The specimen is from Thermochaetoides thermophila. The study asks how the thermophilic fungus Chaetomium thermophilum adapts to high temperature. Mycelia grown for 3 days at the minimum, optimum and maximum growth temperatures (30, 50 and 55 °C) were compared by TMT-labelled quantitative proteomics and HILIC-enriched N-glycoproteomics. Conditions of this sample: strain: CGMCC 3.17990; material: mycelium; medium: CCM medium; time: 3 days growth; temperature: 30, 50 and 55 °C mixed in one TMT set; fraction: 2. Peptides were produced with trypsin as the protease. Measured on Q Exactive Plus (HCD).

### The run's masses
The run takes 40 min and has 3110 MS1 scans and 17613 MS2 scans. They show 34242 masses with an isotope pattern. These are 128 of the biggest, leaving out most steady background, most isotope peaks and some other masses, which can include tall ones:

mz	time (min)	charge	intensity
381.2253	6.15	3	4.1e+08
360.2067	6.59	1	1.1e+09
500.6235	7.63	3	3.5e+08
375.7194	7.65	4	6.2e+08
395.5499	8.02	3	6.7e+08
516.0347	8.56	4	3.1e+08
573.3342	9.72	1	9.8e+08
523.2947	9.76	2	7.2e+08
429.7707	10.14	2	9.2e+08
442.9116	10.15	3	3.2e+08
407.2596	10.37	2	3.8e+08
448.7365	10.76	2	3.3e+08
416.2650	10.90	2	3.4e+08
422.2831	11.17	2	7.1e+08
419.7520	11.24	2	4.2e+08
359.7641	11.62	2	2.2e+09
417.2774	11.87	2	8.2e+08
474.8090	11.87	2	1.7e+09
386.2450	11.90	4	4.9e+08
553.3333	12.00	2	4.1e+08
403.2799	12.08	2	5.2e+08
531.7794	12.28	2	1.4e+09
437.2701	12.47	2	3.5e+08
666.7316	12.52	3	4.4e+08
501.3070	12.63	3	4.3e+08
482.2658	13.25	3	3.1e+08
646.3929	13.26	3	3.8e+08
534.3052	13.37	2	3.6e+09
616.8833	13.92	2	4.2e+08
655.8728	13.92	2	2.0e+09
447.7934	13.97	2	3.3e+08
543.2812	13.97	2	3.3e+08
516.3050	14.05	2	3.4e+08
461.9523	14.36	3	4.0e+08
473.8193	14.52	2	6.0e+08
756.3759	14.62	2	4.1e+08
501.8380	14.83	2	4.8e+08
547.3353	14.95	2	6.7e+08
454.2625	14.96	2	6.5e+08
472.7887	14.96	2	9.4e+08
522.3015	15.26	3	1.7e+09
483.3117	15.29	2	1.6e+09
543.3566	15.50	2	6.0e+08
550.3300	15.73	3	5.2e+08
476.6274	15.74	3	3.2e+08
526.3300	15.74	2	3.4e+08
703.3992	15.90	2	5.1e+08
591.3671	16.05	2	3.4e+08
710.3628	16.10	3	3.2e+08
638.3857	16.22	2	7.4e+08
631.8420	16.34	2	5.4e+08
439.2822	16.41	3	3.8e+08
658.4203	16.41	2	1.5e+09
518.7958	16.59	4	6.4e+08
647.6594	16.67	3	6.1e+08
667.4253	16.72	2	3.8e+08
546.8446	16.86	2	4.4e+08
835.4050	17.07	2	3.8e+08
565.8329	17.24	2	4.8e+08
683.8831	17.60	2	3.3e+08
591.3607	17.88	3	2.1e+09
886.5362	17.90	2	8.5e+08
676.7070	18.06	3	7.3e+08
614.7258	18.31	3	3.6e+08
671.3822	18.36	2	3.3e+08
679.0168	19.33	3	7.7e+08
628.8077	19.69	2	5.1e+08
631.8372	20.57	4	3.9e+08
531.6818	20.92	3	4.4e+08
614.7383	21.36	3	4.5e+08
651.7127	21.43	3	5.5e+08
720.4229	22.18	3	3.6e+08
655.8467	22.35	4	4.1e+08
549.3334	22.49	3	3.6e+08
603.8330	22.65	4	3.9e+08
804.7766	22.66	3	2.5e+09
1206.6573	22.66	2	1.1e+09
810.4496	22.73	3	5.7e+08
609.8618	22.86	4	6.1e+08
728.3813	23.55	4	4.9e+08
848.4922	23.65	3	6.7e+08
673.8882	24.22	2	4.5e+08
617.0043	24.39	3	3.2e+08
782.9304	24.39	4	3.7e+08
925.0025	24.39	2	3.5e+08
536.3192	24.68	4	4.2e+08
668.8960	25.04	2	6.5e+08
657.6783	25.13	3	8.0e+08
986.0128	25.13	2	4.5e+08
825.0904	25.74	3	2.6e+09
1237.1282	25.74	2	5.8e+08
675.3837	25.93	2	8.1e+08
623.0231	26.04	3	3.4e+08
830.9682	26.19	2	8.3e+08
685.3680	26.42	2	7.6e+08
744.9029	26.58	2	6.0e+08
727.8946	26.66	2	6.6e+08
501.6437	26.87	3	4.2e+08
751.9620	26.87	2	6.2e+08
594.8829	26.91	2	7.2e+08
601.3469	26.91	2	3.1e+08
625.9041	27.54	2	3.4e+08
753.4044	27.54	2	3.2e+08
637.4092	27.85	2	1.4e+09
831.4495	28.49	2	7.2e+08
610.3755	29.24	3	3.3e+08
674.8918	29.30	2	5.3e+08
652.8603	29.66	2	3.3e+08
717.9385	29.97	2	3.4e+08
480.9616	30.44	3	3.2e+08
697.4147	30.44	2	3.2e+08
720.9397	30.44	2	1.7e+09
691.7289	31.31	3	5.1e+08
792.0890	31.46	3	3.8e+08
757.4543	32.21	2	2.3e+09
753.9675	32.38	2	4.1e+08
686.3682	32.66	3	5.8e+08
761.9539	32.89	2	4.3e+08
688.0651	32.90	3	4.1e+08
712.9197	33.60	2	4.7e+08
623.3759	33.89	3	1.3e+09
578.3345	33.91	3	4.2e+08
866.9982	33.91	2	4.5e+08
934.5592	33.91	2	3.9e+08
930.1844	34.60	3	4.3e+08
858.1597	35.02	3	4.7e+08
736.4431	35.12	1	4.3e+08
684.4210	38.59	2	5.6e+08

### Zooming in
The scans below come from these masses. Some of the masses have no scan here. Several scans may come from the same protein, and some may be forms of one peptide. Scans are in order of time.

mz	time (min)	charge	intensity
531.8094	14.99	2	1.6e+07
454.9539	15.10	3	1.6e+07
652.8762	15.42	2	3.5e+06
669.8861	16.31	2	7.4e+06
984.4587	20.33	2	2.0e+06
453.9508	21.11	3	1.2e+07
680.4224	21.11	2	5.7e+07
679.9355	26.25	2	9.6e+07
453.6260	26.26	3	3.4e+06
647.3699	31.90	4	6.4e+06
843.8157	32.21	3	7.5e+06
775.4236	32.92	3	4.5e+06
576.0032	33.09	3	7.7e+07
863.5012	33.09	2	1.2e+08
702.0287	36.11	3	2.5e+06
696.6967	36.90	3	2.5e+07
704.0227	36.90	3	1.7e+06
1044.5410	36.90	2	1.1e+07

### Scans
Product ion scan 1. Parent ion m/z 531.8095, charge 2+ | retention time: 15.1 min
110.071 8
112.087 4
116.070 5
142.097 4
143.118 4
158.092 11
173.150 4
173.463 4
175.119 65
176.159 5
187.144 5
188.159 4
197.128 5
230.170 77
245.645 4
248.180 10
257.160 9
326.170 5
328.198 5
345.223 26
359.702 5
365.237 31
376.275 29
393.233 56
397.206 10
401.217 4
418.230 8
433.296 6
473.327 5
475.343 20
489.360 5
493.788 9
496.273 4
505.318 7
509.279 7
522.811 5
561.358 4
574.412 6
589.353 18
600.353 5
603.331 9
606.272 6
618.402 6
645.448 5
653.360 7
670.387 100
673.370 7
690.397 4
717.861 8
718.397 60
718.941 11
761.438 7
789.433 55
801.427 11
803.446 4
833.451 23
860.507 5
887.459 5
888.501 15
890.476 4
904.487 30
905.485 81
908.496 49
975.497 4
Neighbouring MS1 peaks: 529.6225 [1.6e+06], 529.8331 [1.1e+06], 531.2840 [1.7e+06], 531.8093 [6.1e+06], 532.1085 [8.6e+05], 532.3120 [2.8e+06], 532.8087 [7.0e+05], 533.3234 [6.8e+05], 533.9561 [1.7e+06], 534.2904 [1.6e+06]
Proposed peptide: (tmt)-YPVEAVR [0.95]
Explained peaks: y6+ 670.387, cleaved tag 230.170, y1+ 175.119, b4+ 718.397, b1+ 393.233, b5+ 789.433, a1+ 365.237, y3+ 345.223, b3+ 589.353, b6+ 888.501, y1-NH3+ 158.092, PVEA internal 397.206, y2-NH3+ 257.160, y6-NH3+ 653.360, a5+ 761.438, PVE internal 326.170, a6+ 860.507, y3-NH3+ 328.198, PV internal 197.128, a4+ 690.397, PVEAV internal 496.273, immonium R-NH3 112.087, a3+ 561.358

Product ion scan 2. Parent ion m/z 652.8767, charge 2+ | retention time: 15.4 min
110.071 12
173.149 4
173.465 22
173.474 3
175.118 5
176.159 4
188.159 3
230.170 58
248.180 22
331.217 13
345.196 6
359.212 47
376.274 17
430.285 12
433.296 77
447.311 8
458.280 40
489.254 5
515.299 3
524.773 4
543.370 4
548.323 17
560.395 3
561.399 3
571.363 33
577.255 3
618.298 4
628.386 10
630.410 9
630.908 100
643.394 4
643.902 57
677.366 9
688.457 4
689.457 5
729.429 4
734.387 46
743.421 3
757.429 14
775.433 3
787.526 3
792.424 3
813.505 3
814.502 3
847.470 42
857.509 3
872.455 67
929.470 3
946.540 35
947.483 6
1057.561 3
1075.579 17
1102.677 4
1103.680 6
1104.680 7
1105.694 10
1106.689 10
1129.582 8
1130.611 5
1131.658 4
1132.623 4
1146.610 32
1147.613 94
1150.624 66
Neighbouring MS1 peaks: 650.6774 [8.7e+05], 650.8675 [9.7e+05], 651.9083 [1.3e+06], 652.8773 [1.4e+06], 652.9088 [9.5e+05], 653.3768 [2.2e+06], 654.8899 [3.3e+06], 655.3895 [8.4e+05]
Proposed peptide: (tmt)-EVLGEDGK(tmt) [0.99]
Explained peaks: y2+ 433.296, b6+ 872.455, cleaved tag 230.170, b1+ 359.212, y5+ 734.387, y6+ 847.470, b2+ 458.280, y7+ 946.540, b3+ 571.363, y1+ 376.274, y3+ 548.323, b5+ 757.429, a1+ 331.217, a2+ 430.285, b4+ 628.386, y4+ 677.366, a5+ 729.429, a3+ 543.370, b7+ 929.470

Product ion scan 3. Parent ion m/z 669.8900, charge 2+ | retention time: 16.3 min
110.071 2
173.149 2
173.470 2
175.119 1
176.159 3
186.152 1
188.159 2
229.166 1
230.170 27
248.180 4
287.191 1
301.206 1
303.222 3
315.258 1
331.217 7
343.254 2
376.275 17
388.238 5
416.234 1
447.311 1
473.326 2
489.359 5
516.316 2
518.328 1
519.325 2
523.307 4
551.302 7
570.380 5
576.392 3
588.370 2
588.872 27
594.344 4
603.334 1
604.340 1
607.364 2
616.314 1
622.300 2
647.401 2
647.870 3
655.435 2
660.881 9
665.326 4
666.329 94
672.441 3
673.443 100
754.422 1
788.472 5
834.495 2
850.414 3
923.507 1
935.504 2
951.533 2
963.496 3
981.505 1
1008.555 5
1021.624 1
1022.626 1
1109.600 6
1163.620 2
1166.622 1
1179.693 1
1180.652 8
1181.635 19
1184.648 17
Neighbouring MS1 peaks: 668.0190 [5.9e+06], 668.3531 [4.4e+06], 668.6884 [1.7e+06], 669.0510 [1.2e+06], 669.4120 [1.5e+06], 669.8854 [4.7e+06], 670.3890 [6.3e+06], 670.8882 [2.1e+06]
Proposed peptide: (tmt)-TGYDPSLK(tmt) [0.90]
Explained peaks: y4+ 673.443, b4+ 666.329, cleaved tag 230.170, y1+ 376.275, precursor-H2O++ 660.881, b1+ 331.217, b3+ 551.302, y5+ 788.472, y7+ 1008.555, y2+ 489.359, b2+ 388.238, a3+ 523.307, b6+ 850.414, b7+ 963.496, y3+ 576.392, a1+ 303.222, a7+ 935.504, y4-H2O+ 655.435, y6+ 951.533

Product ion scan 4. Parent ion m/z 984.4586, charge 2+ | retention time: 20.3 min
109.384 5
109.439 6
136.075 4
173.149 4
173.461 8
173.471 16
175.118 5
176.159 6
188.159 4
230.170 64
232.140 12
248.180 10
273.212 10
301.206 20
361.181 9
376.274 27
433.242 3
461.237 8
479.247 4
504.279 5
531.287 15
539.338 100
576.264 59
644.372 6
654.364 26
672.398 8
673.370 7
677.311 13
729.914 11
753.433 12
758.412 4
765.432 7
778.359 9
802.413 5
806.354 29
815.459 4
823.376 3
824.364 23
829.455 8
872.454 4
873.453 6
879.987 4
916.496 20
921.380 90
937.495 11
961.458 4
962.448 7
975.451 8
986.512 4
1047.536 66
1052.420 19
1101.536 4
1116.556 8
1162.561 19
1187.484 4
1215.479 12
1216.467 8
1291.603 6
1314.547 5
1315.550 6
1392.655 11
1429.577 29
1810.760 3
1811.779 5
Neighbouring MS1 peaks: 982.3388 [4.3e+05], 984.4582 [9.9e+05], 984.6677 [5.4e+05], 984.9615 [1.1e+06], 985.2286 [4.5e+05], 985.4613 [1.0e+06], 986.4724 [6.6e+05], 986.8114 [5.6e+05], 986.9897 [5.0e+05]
Proposed peptide: (tmt)-AC(cam)DTEN(deam)MYVDYK(tmt) [0.99]
Explained peaks: y2+ 539.338, b6+ 921.380, y6+ 1047.536, cleaved tag 230.170, b3+ 576.264, b5+ 806.354, b10+ 1429.577, y1+ 376.274, y3+ 654.364, b1+ 301.206, y5+ 916.496, b7+ 1052.420, y7+ 1162.561, b4+ 677.311, b8+ 1215.479, y4+ 753.433, y9+ 1392.655, a1+ 273.212, a5+ 778.359, b2+ 461.237, precursor-H2O++ 975.451, y8+ 1291.603, b9+ M+1 1315.550, b9+ 1314.547, immonium Y 136.075, a8+ 1187.484, a2+ 433.242

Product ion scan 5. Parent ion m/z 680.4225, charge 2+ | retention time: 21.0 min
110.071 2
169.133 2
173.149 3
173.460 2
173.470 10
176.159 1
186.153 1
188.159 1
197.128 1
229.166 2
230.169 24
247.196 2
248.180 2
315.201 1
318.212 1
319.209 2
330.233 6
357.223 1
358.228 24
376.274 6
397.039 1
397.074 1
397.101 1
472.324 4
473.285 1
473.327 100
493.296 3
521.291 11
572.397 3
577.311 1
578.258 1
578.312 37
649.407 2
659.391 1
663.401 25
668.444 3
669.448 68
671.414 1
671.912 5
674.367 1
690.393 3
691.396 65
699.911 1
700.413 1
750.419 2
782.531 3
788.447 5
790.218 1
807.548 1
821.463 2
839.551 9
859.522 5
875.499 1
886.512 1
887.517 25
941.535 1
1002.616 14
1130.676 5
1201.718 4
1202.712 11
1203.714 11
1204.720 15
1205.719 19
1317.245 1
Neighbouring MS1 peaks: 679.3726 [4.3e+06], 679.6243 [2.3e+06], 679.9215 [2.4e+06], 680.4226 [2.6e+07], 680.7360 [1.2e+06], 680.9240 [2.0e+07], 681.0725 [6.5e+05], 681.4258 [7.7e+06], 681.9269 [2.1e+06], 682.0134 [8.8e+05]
Proposed peptide: (tmt)-QYGIPVPK(tmt) [0.99]
Explained peaks: y2+ 473.327, y4+ 669.448, b4+ 691.396, b3+ 578.312, a4+ 663.401, b6+ 887.517, cleaved tag 230.169, b1+ 358.228, y7+ 1002.616, b2+ 521.291, y6+ 839.551, a1+ 330.233, y1+ 376.274, b5+ 788.447, a6+ 859.522, precursor-NH3++ 671.912, y3+ 572.397, a2+ 493.296, y5+ 782.531, PV-CO internal 169.133, precursor-H2O++ 671.414, b4-NH3+ 674.367, PV internal 197.128

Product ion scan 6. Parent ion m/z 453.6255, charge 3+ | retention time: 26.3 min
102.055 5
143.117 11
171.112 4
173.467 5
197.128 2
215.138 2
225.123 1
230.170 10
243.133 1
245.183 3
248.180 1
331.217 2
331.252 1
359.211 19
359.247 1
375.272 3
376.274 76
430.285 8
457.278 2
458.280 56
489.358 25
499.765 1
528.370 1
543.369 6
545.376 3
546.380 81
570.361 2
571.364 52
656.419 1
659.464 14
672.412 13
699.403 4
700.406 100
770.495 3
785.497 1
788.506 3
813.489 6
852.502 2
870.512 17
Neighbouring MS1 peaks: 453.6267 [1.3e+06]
Proposed peptide: (tmt)-EVIELGLK(tmt) [0.99]
Explained peaks: b4+ 700.406, y3+ 546.380, y1+ 376.274, b2+ 458.280, b3+ 571.364, y2+ 489.358, b1+ 359.211, b6+ 870.512, y4+ 659.464, a4+ 672.412, LG-CO internal 143.117, cleaved tag 230.170, a2+ 430.285, b5+ 813.489, a3+ 543.369, immonium E 102.055, LG internal 171.112, y5-H2O+ 770.495, y5+ 788.506, y2++ 245.183, IE-CO internal 215.138, a1+ 331.217, b6-H2O+ 852.502, a5+ 785.497, IE-H2O internal 225.123, y1-NH3+ 359.247, y3-H2O+ 528.370, IE internal 243.133

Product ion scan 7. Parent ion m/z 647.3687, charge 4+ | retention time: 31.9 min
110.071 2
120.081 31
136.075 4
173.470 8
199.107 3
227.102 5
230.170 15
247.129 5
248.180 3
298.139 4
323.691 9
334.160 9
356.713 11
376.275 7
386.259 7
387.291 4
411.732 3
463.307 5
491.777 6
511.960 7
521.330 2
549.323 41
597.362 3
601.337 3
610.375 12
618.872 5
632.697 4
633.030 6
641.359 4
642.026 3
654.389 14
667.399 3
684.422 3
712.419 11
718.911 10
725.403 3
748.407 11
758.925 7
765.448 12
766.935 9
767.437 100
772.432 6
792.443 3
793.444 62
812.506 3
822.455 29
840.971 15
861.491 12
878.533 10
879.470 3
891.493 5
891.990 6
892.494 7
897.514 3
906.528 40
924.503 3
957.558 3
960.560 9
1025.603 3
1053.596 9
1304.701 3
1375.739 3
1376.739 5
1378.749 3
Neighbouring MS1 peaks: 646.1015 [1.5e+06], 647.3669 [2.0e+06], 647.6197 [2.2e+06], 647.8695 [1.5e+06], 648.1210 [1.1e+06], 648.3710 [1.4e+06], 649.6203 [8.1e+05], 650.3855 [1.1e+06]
Proposed peptide: (tmt)-GVYPFLFPE(cam)AK(tmt)PDFSK(tmt) [0.50]; (tmt)-GVYPFLFPEAK(tmt)PD(cam)FSK(tmt) [0.05]; something else [0.45]
Explained peaks, assuming the first: y9++ 767.437, b5+ 793.444, b3+ 549.323, b6+ 906.528, immonium F 120.081, y5+ 822.455, cleaved tag 230.170, y10++ 840.971, y3+ 610.375, a5+ 765.448, PE(cam)AK(tmt) internal 712.419, y8++ 718.911, a6+ 878.533, b7+ 1053.596, b2+ 386.259, y9-NH3++ 758.925, y1+ 376.275, y9+++ 511.960, y2+ 463.307, immonium Y 136.075, y5++ 411.732, y4+ 725.403, y11++ 897.514, a7+ 1025.603, PE(cam)AK(tmt)PD internal 924.503, a3+ 521.330

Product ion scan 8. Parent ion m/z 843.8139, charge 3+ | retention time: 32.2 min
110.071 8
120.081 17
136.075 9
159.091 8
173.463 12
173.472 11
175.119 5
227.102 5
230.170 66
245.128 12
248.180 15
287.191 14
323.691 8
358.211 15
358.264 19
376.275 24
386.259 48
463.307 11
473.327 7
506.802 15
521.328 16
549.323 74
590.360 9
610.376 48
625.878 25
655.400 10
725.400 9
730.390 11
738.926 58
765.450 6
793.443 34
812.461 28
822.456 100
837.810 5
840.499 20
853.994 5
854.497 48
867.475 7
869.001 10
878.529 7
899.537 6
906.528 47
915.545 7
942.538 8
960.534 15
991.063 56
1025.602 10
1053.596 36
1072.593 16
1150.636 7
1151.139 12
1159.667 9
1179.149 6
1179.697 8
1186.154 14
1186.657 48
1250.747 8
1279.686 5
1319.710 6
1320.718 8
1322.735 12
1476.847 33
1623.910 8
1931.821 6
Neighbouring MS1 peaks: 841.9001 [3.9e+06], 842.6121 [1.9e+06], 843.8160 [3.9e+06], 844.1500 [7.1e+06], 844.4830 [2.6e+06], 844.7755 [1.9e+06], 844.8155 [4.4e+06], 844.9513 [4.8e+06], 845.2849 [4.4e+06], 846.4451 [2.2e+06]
Proposed peptide: (tmt)-GVYPFLFPEAK(tmt)PDFSK(tmt) [0.99]
Explained peaks: y5+ 822.456, b3+ 549.323, cleaved tag 230.170, y9++ 738.926, y13++ 991.063, b2+ 386.259, b11++ 854.497, y3+ 610.376, b6+ 906.528, b7+ 1053.596, b5+ 793.443, y9+ 1476.847, y10++ 812.461, y7++ 625.878, y1+ 376.275, a2+ 358.264, immonium F 120.081, a3+ 521.328, y14++ 1072.593, b13++ 960.534, PFL internal 358.211, b1+ 287.191, PF internal 245.128, y2+ 463.307, PEAK(tmt) internal 655.400, a7+ 1025.602, y11++ 869.001, y6++ 590.360, immonium Y 136.075, y4+ 725.400, y7+ 1250.747, y12++ 942.538, y10+ 1623.910, a6+ 878.529, PEAK(tmt)PD internal 867.475, a5+ 765.450, precursor-H2O+++ 837.810, b9+ 1279.686, PE internal 227.102

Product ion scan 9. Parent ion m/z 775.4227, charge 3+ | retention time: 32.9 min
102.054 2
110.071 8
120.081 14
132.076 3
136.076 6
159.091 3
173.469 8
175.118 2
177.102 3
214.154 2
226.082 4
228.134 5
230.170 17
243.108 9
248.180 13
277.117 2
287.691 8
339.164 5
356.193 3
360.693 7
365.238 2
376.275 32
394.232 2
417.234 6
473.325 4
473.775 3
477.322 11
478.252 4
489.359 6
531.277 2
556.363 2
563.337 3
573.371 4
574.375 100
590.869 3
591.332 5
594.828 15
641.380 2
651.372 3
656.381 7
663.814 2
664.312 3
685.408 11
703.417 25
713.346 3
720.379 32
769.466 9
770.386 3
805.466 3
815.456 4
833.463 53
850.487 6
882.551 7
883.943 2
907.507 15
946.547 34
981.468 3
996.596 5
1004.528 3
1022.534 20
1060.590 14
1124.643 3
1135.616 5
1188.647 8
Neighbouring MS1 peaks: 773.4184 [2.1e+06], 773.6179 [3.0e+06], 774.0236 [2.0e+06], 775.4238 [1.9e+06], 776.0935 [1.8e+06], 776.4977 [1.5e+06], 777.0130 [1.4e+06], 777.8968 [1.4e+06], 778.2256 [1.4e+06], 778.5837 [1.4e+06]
Proposed peptide: (tmt)-TM(ox)LELLNQLDGFEPTK(tmt) with an M+1 precursor [0.99]
Explained peaks: y3+ 574.375, b5+ 833.463, b6+ 946.547, y1+ 376.275, b4+ 720.379, y4+ 703.417, y7+ 1022.534, cleaved tag 230.170, y6+ 907.507, immonium F 120.081, b7+ 1060.590, y2+ 477.322, y4-H2O+ 685.408, NQ internal 243.108, b5-CH4SO+ 769.466, b8+ 1188.647, y3++ 287.691, b6-CH4SO+ 882.551, b4-CH4SO+ 656.381, y5+ 850.487, y5-NH3++ 417.234, b3+ 591.332, y8+ 1135.616, b7-CH4SO+ 996.596, LN internal 228.134, b2+ 478.252, b5-H2O+ 815.456, LNQ internal 356.193, b8-CH4SO+ 1124.643, a5+ 805.466, a3+ 563.337, y7-H2O+ 1004.528, immonium E 102.054, FE internal 277.117, y3-H2O+ 556.363

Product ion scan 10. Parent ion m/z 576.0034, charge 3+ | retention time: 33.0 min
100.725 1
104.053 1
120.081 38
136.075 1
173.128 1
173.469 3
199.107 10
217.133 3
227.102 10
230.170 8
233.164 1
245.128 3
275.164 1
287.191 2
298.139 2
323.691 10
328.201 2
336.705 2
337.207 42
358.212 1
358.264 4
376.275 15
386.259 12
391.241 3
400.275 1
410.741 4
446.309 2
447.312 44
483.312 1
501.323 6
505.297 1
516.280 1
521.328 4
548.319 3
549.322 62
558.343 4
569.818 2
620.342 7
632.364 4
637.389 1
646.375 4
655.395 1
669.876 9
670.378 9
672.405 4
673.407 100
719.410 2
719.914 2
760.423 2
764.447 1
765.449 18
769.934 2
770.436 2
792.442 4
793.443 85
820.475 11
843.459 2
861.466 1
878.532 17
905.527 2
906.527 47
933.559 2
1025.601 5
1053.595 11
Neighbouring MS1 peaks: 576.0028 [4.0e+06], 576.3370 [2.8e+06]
Compared with scan 8, the neutral mass is about 803.43 Da lighter. The peaks in common include that scan's b1+, b2+, b3+, b5+, b6+, b7+ and y1+. Shifted by that mass, divided by the ion's charge: that scan's y7+ to 447.312 (y2+ here), y9+ to 673.407 (y4+ here), y9++ to 337.207 (y4++ here), y10+ to 820.475 (y5+ here), y10++ to 410.741 (y5++ here).
Proposed peptide: (tmt)-GVYPFLFPEAK(tmt) [0.99]
Explained peaks: y4+ 673.407, b5+ 793.443, b3+ 549.322, b6+ 906.527, y2+ 447.312, y4++ 337.207, immonium F 120.081, a5+ 765.449, a6+ 878.532, y1+ 376.275, b2+ 386.259, y5+ 820.475, b7+ 1053.595, PE internal 227.102, PE-CO internal 199.107, cleaved tag 230.170, a7+ 1025.601, b4+ 646.375, y3-H2O+ 558.343, a3+ 521.328, y5++ 410.741, a2+ 358.264, PF internal 245.128, PF-CO internal 217.133, y4-H2O++ 328.201, b1+ 287.191, PEA internal 298.139, y6+ 933.559, y4-H2O+ 655.395, immonium Y 136.075, PFL internal 358.212

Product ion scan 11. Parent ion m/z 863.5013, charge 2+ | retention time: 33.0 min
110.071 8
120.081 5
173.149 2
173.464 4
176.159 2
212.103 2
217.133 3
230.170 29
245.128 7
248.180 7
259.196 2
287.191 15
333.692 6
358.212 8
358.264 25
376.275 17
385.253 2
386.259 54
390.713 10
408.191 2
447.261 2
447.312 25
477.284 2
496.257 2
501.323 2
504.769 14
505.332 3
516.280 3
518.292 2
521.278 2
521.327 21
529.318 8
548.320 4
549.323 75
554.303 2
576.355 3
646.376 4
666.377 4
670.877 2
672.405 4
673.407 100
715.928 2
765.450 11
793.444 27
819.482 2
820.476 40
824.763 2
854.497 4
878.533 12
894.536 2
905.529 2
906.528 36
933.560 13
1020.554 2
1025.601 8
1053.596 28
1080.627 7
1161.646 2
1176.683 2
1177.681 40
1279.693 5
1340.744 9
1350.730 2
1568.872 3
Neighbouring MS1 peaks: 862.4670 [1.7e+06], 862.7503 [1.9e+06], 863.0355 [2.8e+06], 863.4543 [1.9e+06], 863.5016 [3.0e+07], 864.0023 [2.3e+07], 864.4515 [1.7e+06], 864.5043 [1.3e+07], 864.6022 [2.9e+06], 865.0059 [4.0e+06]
Same neutral mass as scan 10, at another charge and at about the same time. Recurring here: that scan's b5+, b6+, b7+, y1+, y2+, y4+, y5+ and y6+.
Proposed peptide: (tmt)-GVYPFLFPEAK(tmt) [0.99]
Explained peaks: y4+ 673.407, b3+ 549.323, b2+ 386.259, y8+ 1177.681, y5+ 820.476, b6+ 906.528, cleaved tag 230.170, b7+ 1053.596, b5+ 793.444, a2+ 358.264, y2+ 447.312, a3+ 521.327, y1+ 376.275, b1+ 287.191, y6+ 933.560, a6+ 878.533, a5+ 765.450, y9+ 1340.744, a7+ 1025.601, PFL internal 358.212, PF internal 245.128, y7+ 1080.627, b9+ 1279.693, immonium F 120.081, b4+ 646.376, precursor-H2O++ 854.497, y3+ 576.355, PF-CO internal 217.133, y9++ 670.877, b10+ 1350.730, a1+ 259.196, YPFL internal 521.278, YPF internal 408.191

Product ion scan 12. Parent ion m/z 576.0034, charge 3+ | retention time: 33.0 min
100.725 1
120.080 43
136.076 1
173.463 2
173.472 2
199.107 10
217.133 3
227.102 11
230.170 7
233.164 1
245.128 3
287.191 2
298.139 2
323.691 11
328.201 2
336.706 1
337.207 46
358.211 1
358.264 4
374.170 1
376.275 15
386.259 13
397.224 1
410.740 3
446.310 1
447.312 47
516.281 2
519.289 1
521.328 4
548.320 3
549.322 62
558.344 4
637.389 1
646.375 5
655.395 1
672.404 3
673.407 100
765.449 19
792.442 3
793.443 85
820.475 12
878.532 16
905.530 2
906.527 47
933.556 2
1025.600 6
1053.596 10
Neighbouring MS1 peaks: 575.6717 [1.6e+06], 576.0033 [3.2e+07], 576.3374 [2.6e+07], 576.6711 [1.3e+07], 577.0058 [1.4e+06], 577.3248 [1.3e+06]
Same precursor as scan 10 and at about the same time. The peaks in common include scan 10's b7+, y1+, y2+, y4+, y4++, y5+, y5++ and y6+.
Proposed peptide: (tmt)-GVYPFLFPEAK(tmt) [0.99]
Explained peaks: y4+ 673.407, b5+ 793.443, b3+ 549.322, b6+ 906.527, y2+ 447.312, y4++ 337.207, immonium F 120.080, a5+ 765.449, a6+ 878.532, y1+ 376.275, b2+ 386.259, y5+ 820.475, PE internal 227.102, b7+ 1053.596, PE-CO internal 199.107, cleaved tag 230.170, a7+ 1025.600, b4+ 646.375, y3-H2O+ 558.344, a3+ 521.328, a2+ 358.264, y5++ 410.740, PF-CO internal 217.133, PF internal 245.128, y4-H2O++ 328.201, PEA internal 298.139, b1+ 287.191, y6+ 933.556, y4-H2O+ 655.395, PFL internal 358.211, immonium Y 136.076, FPE internal 374.170

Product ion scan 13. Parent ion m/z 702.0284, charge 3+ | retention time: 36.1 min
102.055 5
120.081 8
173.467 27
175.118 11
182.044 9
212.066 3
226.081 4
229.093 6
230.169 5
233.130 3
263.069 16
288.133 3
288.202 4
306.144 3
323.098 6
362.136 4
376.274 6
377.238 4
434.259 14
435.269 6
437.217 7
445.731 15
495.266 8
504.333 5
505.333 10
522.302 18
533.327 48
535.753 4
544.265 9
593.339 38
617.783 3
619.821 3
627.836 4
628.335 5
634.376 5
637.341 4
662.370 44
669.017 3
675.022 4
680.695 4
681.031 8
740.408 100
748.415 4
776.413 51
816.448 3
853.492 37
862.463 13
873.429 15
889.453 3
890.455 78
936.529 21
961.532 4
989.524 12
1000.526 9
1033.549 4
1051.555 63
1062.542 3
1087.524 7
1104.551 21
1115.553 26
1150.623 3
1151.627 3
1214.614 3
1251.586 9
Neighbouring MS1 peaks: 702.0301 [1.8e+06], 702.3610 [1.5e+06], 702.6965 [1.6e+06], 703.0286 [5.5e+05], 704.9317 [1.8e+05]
Proposed peptide: (tmt)-FGVENNVDM(ox)IFASFIR [0.99]
Explained peaks: y6+ 740.408, b6+ 890.455, y9-CH4SO+ 1051.555, b5+ 776.413, b3+ 533.327, b4+ 662.370, y5+ 593.339, y7+ 853.492, y9+ 1115.553, b8+ 1104.551, y8-CH4SO+ 936.529, y4+ 522.302, DM(ox) internal 263.069, b6-NH3+ 873.429, b2+ 434.259, a6+ 862.463, b7+ 989.524, y1+ 175.118, a3+ 505.333, y8+ 1000.526, b9+ 1251.586, immonium F 120.081, precursor-CH4SO+++ M+1 681.031, b8-NH3+ 1087.524, NN internal 229.093, y3+ 435.269, a4+ 634.376, cleaved tag 230.169, immonium E 102.055, a7+ 961.532, b1+ 377.238, precursor-CH4SO+++ 680.695, VDM(ox) internal 362.136, y2+ 288.202, a5+ 748.415, y10-CH4SO+ M+1 1151.627, y10-CH4SO+ 1150.623, FAS-H2O internal 288.133, FAS internal 306.144, y10+ 1214.614

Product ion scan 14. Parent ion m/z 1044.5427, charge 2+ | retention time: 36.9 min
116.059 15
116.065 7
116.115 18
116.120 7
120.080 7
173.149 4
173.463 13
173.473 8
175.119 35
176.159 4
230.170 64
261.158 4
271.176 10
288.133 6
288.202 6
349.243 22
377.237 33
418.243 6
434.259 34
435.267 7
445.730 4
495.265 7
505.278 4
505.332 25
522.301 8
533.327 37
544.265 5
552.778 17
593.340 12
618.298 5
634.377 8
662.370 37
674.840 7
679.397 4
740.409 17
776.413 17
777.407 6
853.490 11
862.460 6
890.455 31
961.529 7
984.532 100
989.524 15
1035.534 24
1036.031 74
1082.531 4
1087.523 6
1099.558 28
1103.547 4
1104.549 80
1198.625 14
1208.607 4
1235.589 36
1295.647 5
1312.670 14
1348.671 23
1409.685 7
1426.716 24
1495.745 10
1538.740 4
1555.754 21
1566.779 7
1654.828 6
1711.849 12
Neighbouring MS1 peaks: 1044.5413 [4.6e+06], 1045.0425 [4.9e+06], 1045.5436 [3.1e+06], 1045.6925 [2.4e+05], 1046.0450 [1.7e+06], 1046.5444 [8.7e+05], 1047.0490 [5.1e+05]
Against scan 13, this peptide measures about 15.99 Da lighter. Shared peaks include scan 13's b8+, y1+, y2+, y3+, y4+, y5+, y6+ and y7+. Shifted by that mass: that scan's b9+ to 1235.589, y8+ to 984.532, y9+ to 1099.558, y10+ to 1198.625.
Proposed peptide: (tmt)-FGVENNVDMIFASFIR [0.99]
Explained peaks: y8+ 984.532, b8+ 1104.549, precursor-NH3++ 1036.031, cleaved tag 230.170, b3+ 533.327, b4+ 662.370, b9+ 1235.589, y1+ 175.119, b2+ 434.259, b1+ 377.237, b6+ 890.455, y9+ 1099.558, a3+ 505.332, precursor-H2O++ 1035.534, y12+ 1426.716, b10+ 1348.671, a1+ 349.243, y13+ 1555.754, y6+ 740.409, b5+ 776.413, b7+ 989.524, y10+ 1198.625, y11+ 1312.670, y15+ 1711.849, y5+ 593.340, y7+ 853.490, b11+ 1495.745, y2-NH3+ 271.176, y4+ 522.301, a4+ 634.377, a7+ 961.529, y3+ 435.267, immonium F 120.080, y12-NH3+ 1409.685, b12+ 1566.779, y3-NH3+ 418.243, a6+ 862.460, b8-NH3+ 1087.523, y2+ 288.202, y14+ 1654.828, y11-NH3+ 1295.647, y13-NH3+ 1538.740, IF internal 261.158, y4-NH3+ 505.278, y9-NH3+ 1082.531

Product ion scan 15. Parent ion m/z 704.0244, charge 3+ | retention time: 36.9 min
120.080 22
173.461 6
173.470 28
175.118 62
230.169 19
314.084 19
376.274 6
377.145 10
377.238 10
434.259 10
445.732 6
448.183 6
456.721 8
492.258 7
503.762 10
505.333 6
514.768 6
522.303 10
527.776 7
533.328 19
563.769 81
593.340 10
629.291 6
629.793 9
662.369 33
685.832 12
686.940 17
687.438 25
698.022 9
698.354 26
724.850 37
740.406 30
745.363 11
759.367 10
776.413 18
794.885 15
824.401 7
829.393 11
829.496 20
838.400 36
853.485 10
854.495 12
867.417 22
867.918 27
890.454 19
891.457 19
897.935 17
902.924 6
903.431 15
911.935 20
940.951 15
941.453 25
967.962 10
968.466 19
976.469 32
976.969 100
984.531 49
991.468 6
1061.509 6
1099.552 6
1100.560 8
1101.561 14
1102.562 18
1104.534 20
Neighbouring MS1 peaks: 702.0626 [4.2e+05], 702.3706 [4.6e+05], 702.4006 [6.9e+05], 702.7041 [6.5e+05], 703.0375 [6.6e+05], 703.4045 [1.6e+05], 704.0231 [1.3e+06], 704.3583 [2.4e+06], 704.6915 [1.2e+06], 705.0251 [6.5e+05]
Against scan 14, the neutral mass is about 21.98 Da heavier. The peaks in common include scan 14's b5+, b6+, y1+, y4+, y5+, y6+, y7+ and y8+.
Proposed peptide: (tmt)-FGVENNVDMIFASFIR with a sodium ion in place of a proton (+21.982 Da) (unlocalised) [0.90]
Explained peaks: y1+ 175.118, y8+ 984.531, y12++ 724.850, b4+ 662.369, y6+ 740.406, y15++ M+1 867.918, precursor-NH3+++ 698.354, immonium F 120.080, y15++ 867.417, b6+ M+1 891.457, b6+ 890.454, b3+ 533.328, cleaved tag 230.169, b5+ 776.413, y7+ 853.485, y4+ 522.303, y5+ 593.340, b1+ 377.238, b2+ 434.259, precursor-H2O+++ 698.022, a3+ 505.333

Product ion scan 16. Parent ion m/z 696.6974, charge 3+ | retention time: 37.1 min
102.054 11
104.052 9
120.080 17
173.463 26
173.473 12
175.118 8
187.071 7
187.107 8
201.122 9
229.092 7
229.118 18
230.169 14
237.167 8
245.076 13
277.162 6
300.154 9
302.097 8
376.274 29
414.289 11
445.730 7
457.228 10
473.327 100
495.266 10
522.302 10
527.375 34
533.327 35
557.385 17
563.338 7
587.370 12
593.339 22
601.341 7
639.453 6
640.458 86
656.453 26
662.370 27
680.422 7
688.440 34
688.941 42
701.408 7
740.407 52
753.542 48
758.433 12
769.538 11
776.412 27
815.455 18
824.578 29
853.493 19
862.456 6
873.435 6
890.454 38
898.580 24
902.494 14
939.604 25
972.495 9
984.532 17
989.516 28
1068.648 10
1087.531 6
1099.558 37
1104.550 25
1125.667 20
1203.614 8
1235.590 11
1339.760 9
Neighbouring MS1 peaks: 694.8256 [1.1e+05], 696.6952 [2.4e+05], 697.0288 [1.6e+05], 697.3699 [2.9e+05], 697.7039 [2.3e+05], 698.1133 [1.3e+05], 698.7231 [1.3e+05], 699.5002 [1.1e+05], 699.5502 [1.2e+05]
The same neutral mass as scan 14, in a different charge state and at about the same time. The peaks in common include scan 14's b9+, y1+, y4+, y5+, y6+, y7+, y8+ and y9+.
Proposed peptide: (tmt)-FGVENNVDMIFASFIR [0.99]
Explained peaks: y6+ 740.407, b6+ 890.454, y9+ 1099.558, b3+ 533.327, b7+ 989.516, b4+ 662.370, b5+ 776.412, b8+ 1104.550, y5+ 593.339, y7+ 853.493, y8+ 984.532, immonium F 120.080, cleaved tag 230.169, b9+ 1235.590, immonium E 102.054, y4+ 522.302, b7-NH3+ 972.495, immonium M 104.052, y1+ 175.118, b6-NH3+ 873.435, b8-NH3+ 1087.531, a6+ 862.456

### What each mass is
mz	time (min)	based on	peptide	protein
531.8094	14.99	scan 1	(tmt)-YPVEAVR	Pyruvate kinase (G0S2N6)
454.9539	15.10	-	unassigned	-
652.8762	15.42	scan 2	(tmt)-EVLGEDGK(tmt)	Pyruvate kinase (G0S2N6)
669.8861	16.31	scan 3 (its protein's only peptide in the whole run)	(tmt)-TGYDPSLK(tmt)	Mitochondrial inner membrane protease ATP23 (G0S437) (rests on one peptide)
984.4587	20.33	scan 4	(tmt)-AC(cam)DTEN(deam)MYVDYK(tmt)	Pyruvate kinase (G0S2N6)
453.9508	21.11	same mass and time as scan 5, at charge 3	(tmt)-QYGIPVPK(tmt)	Succinate--CoA ligase [ADP-forming] subunit beta, mitochondrial (G0RY46)
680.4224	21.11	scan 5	(tmt)-QYGIPVPK(tmt)	Succinate--CoA ligase [ADP-forming] subunit beta, mitochondrial (G0RY46)
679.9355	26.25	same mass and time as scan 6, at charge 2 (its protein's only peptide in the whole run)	(tmt)-EVIELGLK(tmt)	26S proteasome regulatory subunit 8 homolog (G0RYS1) (rests on one peptide)
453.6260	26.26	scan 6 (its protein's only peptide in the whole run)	(tmt)-EVIELGLK(tmt)	26S proteasome regulatory subunit 8 homolog (G0RYS1) (rests on one peptide)
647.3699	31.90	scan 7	(tmt)-GVYPFLFPE(cam)AK(tmt)PDFSK(tmt) (only a guess)	Pyruvate kinase (G0S2N6), if the peptide is right
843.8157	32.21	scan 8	(tmt)-GVYPFLFPEAK(tmt)PDFSK(tmt)	Pyruvate kinase (G0S2N6)
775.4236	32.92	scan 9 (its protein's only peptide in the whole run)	(tmt)-TM(ox)LELLNQLDGFEPTK(tmt) with an M+1 precursor	26S proteasome regulatory subunit 8 homolog (G0RYS1) (rests on one peptide)
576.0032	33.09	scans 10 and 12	(tmt)-GVYPFLFPEAK(tmt)	Pyruvate kinase (G0S2N6)
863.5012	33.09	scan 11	(tmt)-GVYPFLFPEAK(tmt)	Pyruvate kinase (G0S2N6)
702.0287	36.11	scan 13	(tmt)-FGVENNVDM(ox)IFASFIR	Pyruvate kinase (G0S2N6)
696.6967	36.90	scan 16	(tmt)-FGVENNVDMIFASFIR	Pyruvate kinase (G0S2N6)
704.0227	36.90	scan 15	(tmt)-FGVENNVDMIFASFIR plus a sodium ion in place of a proton (+21.982 Da), site not determined	Pyruvate kinase (G0S2N6)
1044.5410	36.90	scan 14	(tmt)-FGVENNVDMIFASFIR	Pyruvate kinase (G0S2N6)

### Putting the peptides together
- Scans 1, 2, 4, 8, 10, 11, 12, 13, 14, 15 and 16: 6 peptides of Pyruvate kinase (CTHT_0017880, G0S2N6, Chaetomium thermophilum). These scans cover residues 133-144, 214-229, 239-246, 353-359 and 451-466 of its 528 residues. Scan 7 may belong here too.
- Scans 6 and 9: 2 peptides of 26S proteasome regulatory subunit 8 homolog (CTHT_0007690, G0RYS1, Chaetomium thermophilum). These scans cover residues 146-153 and 255-270 of its 389 residues.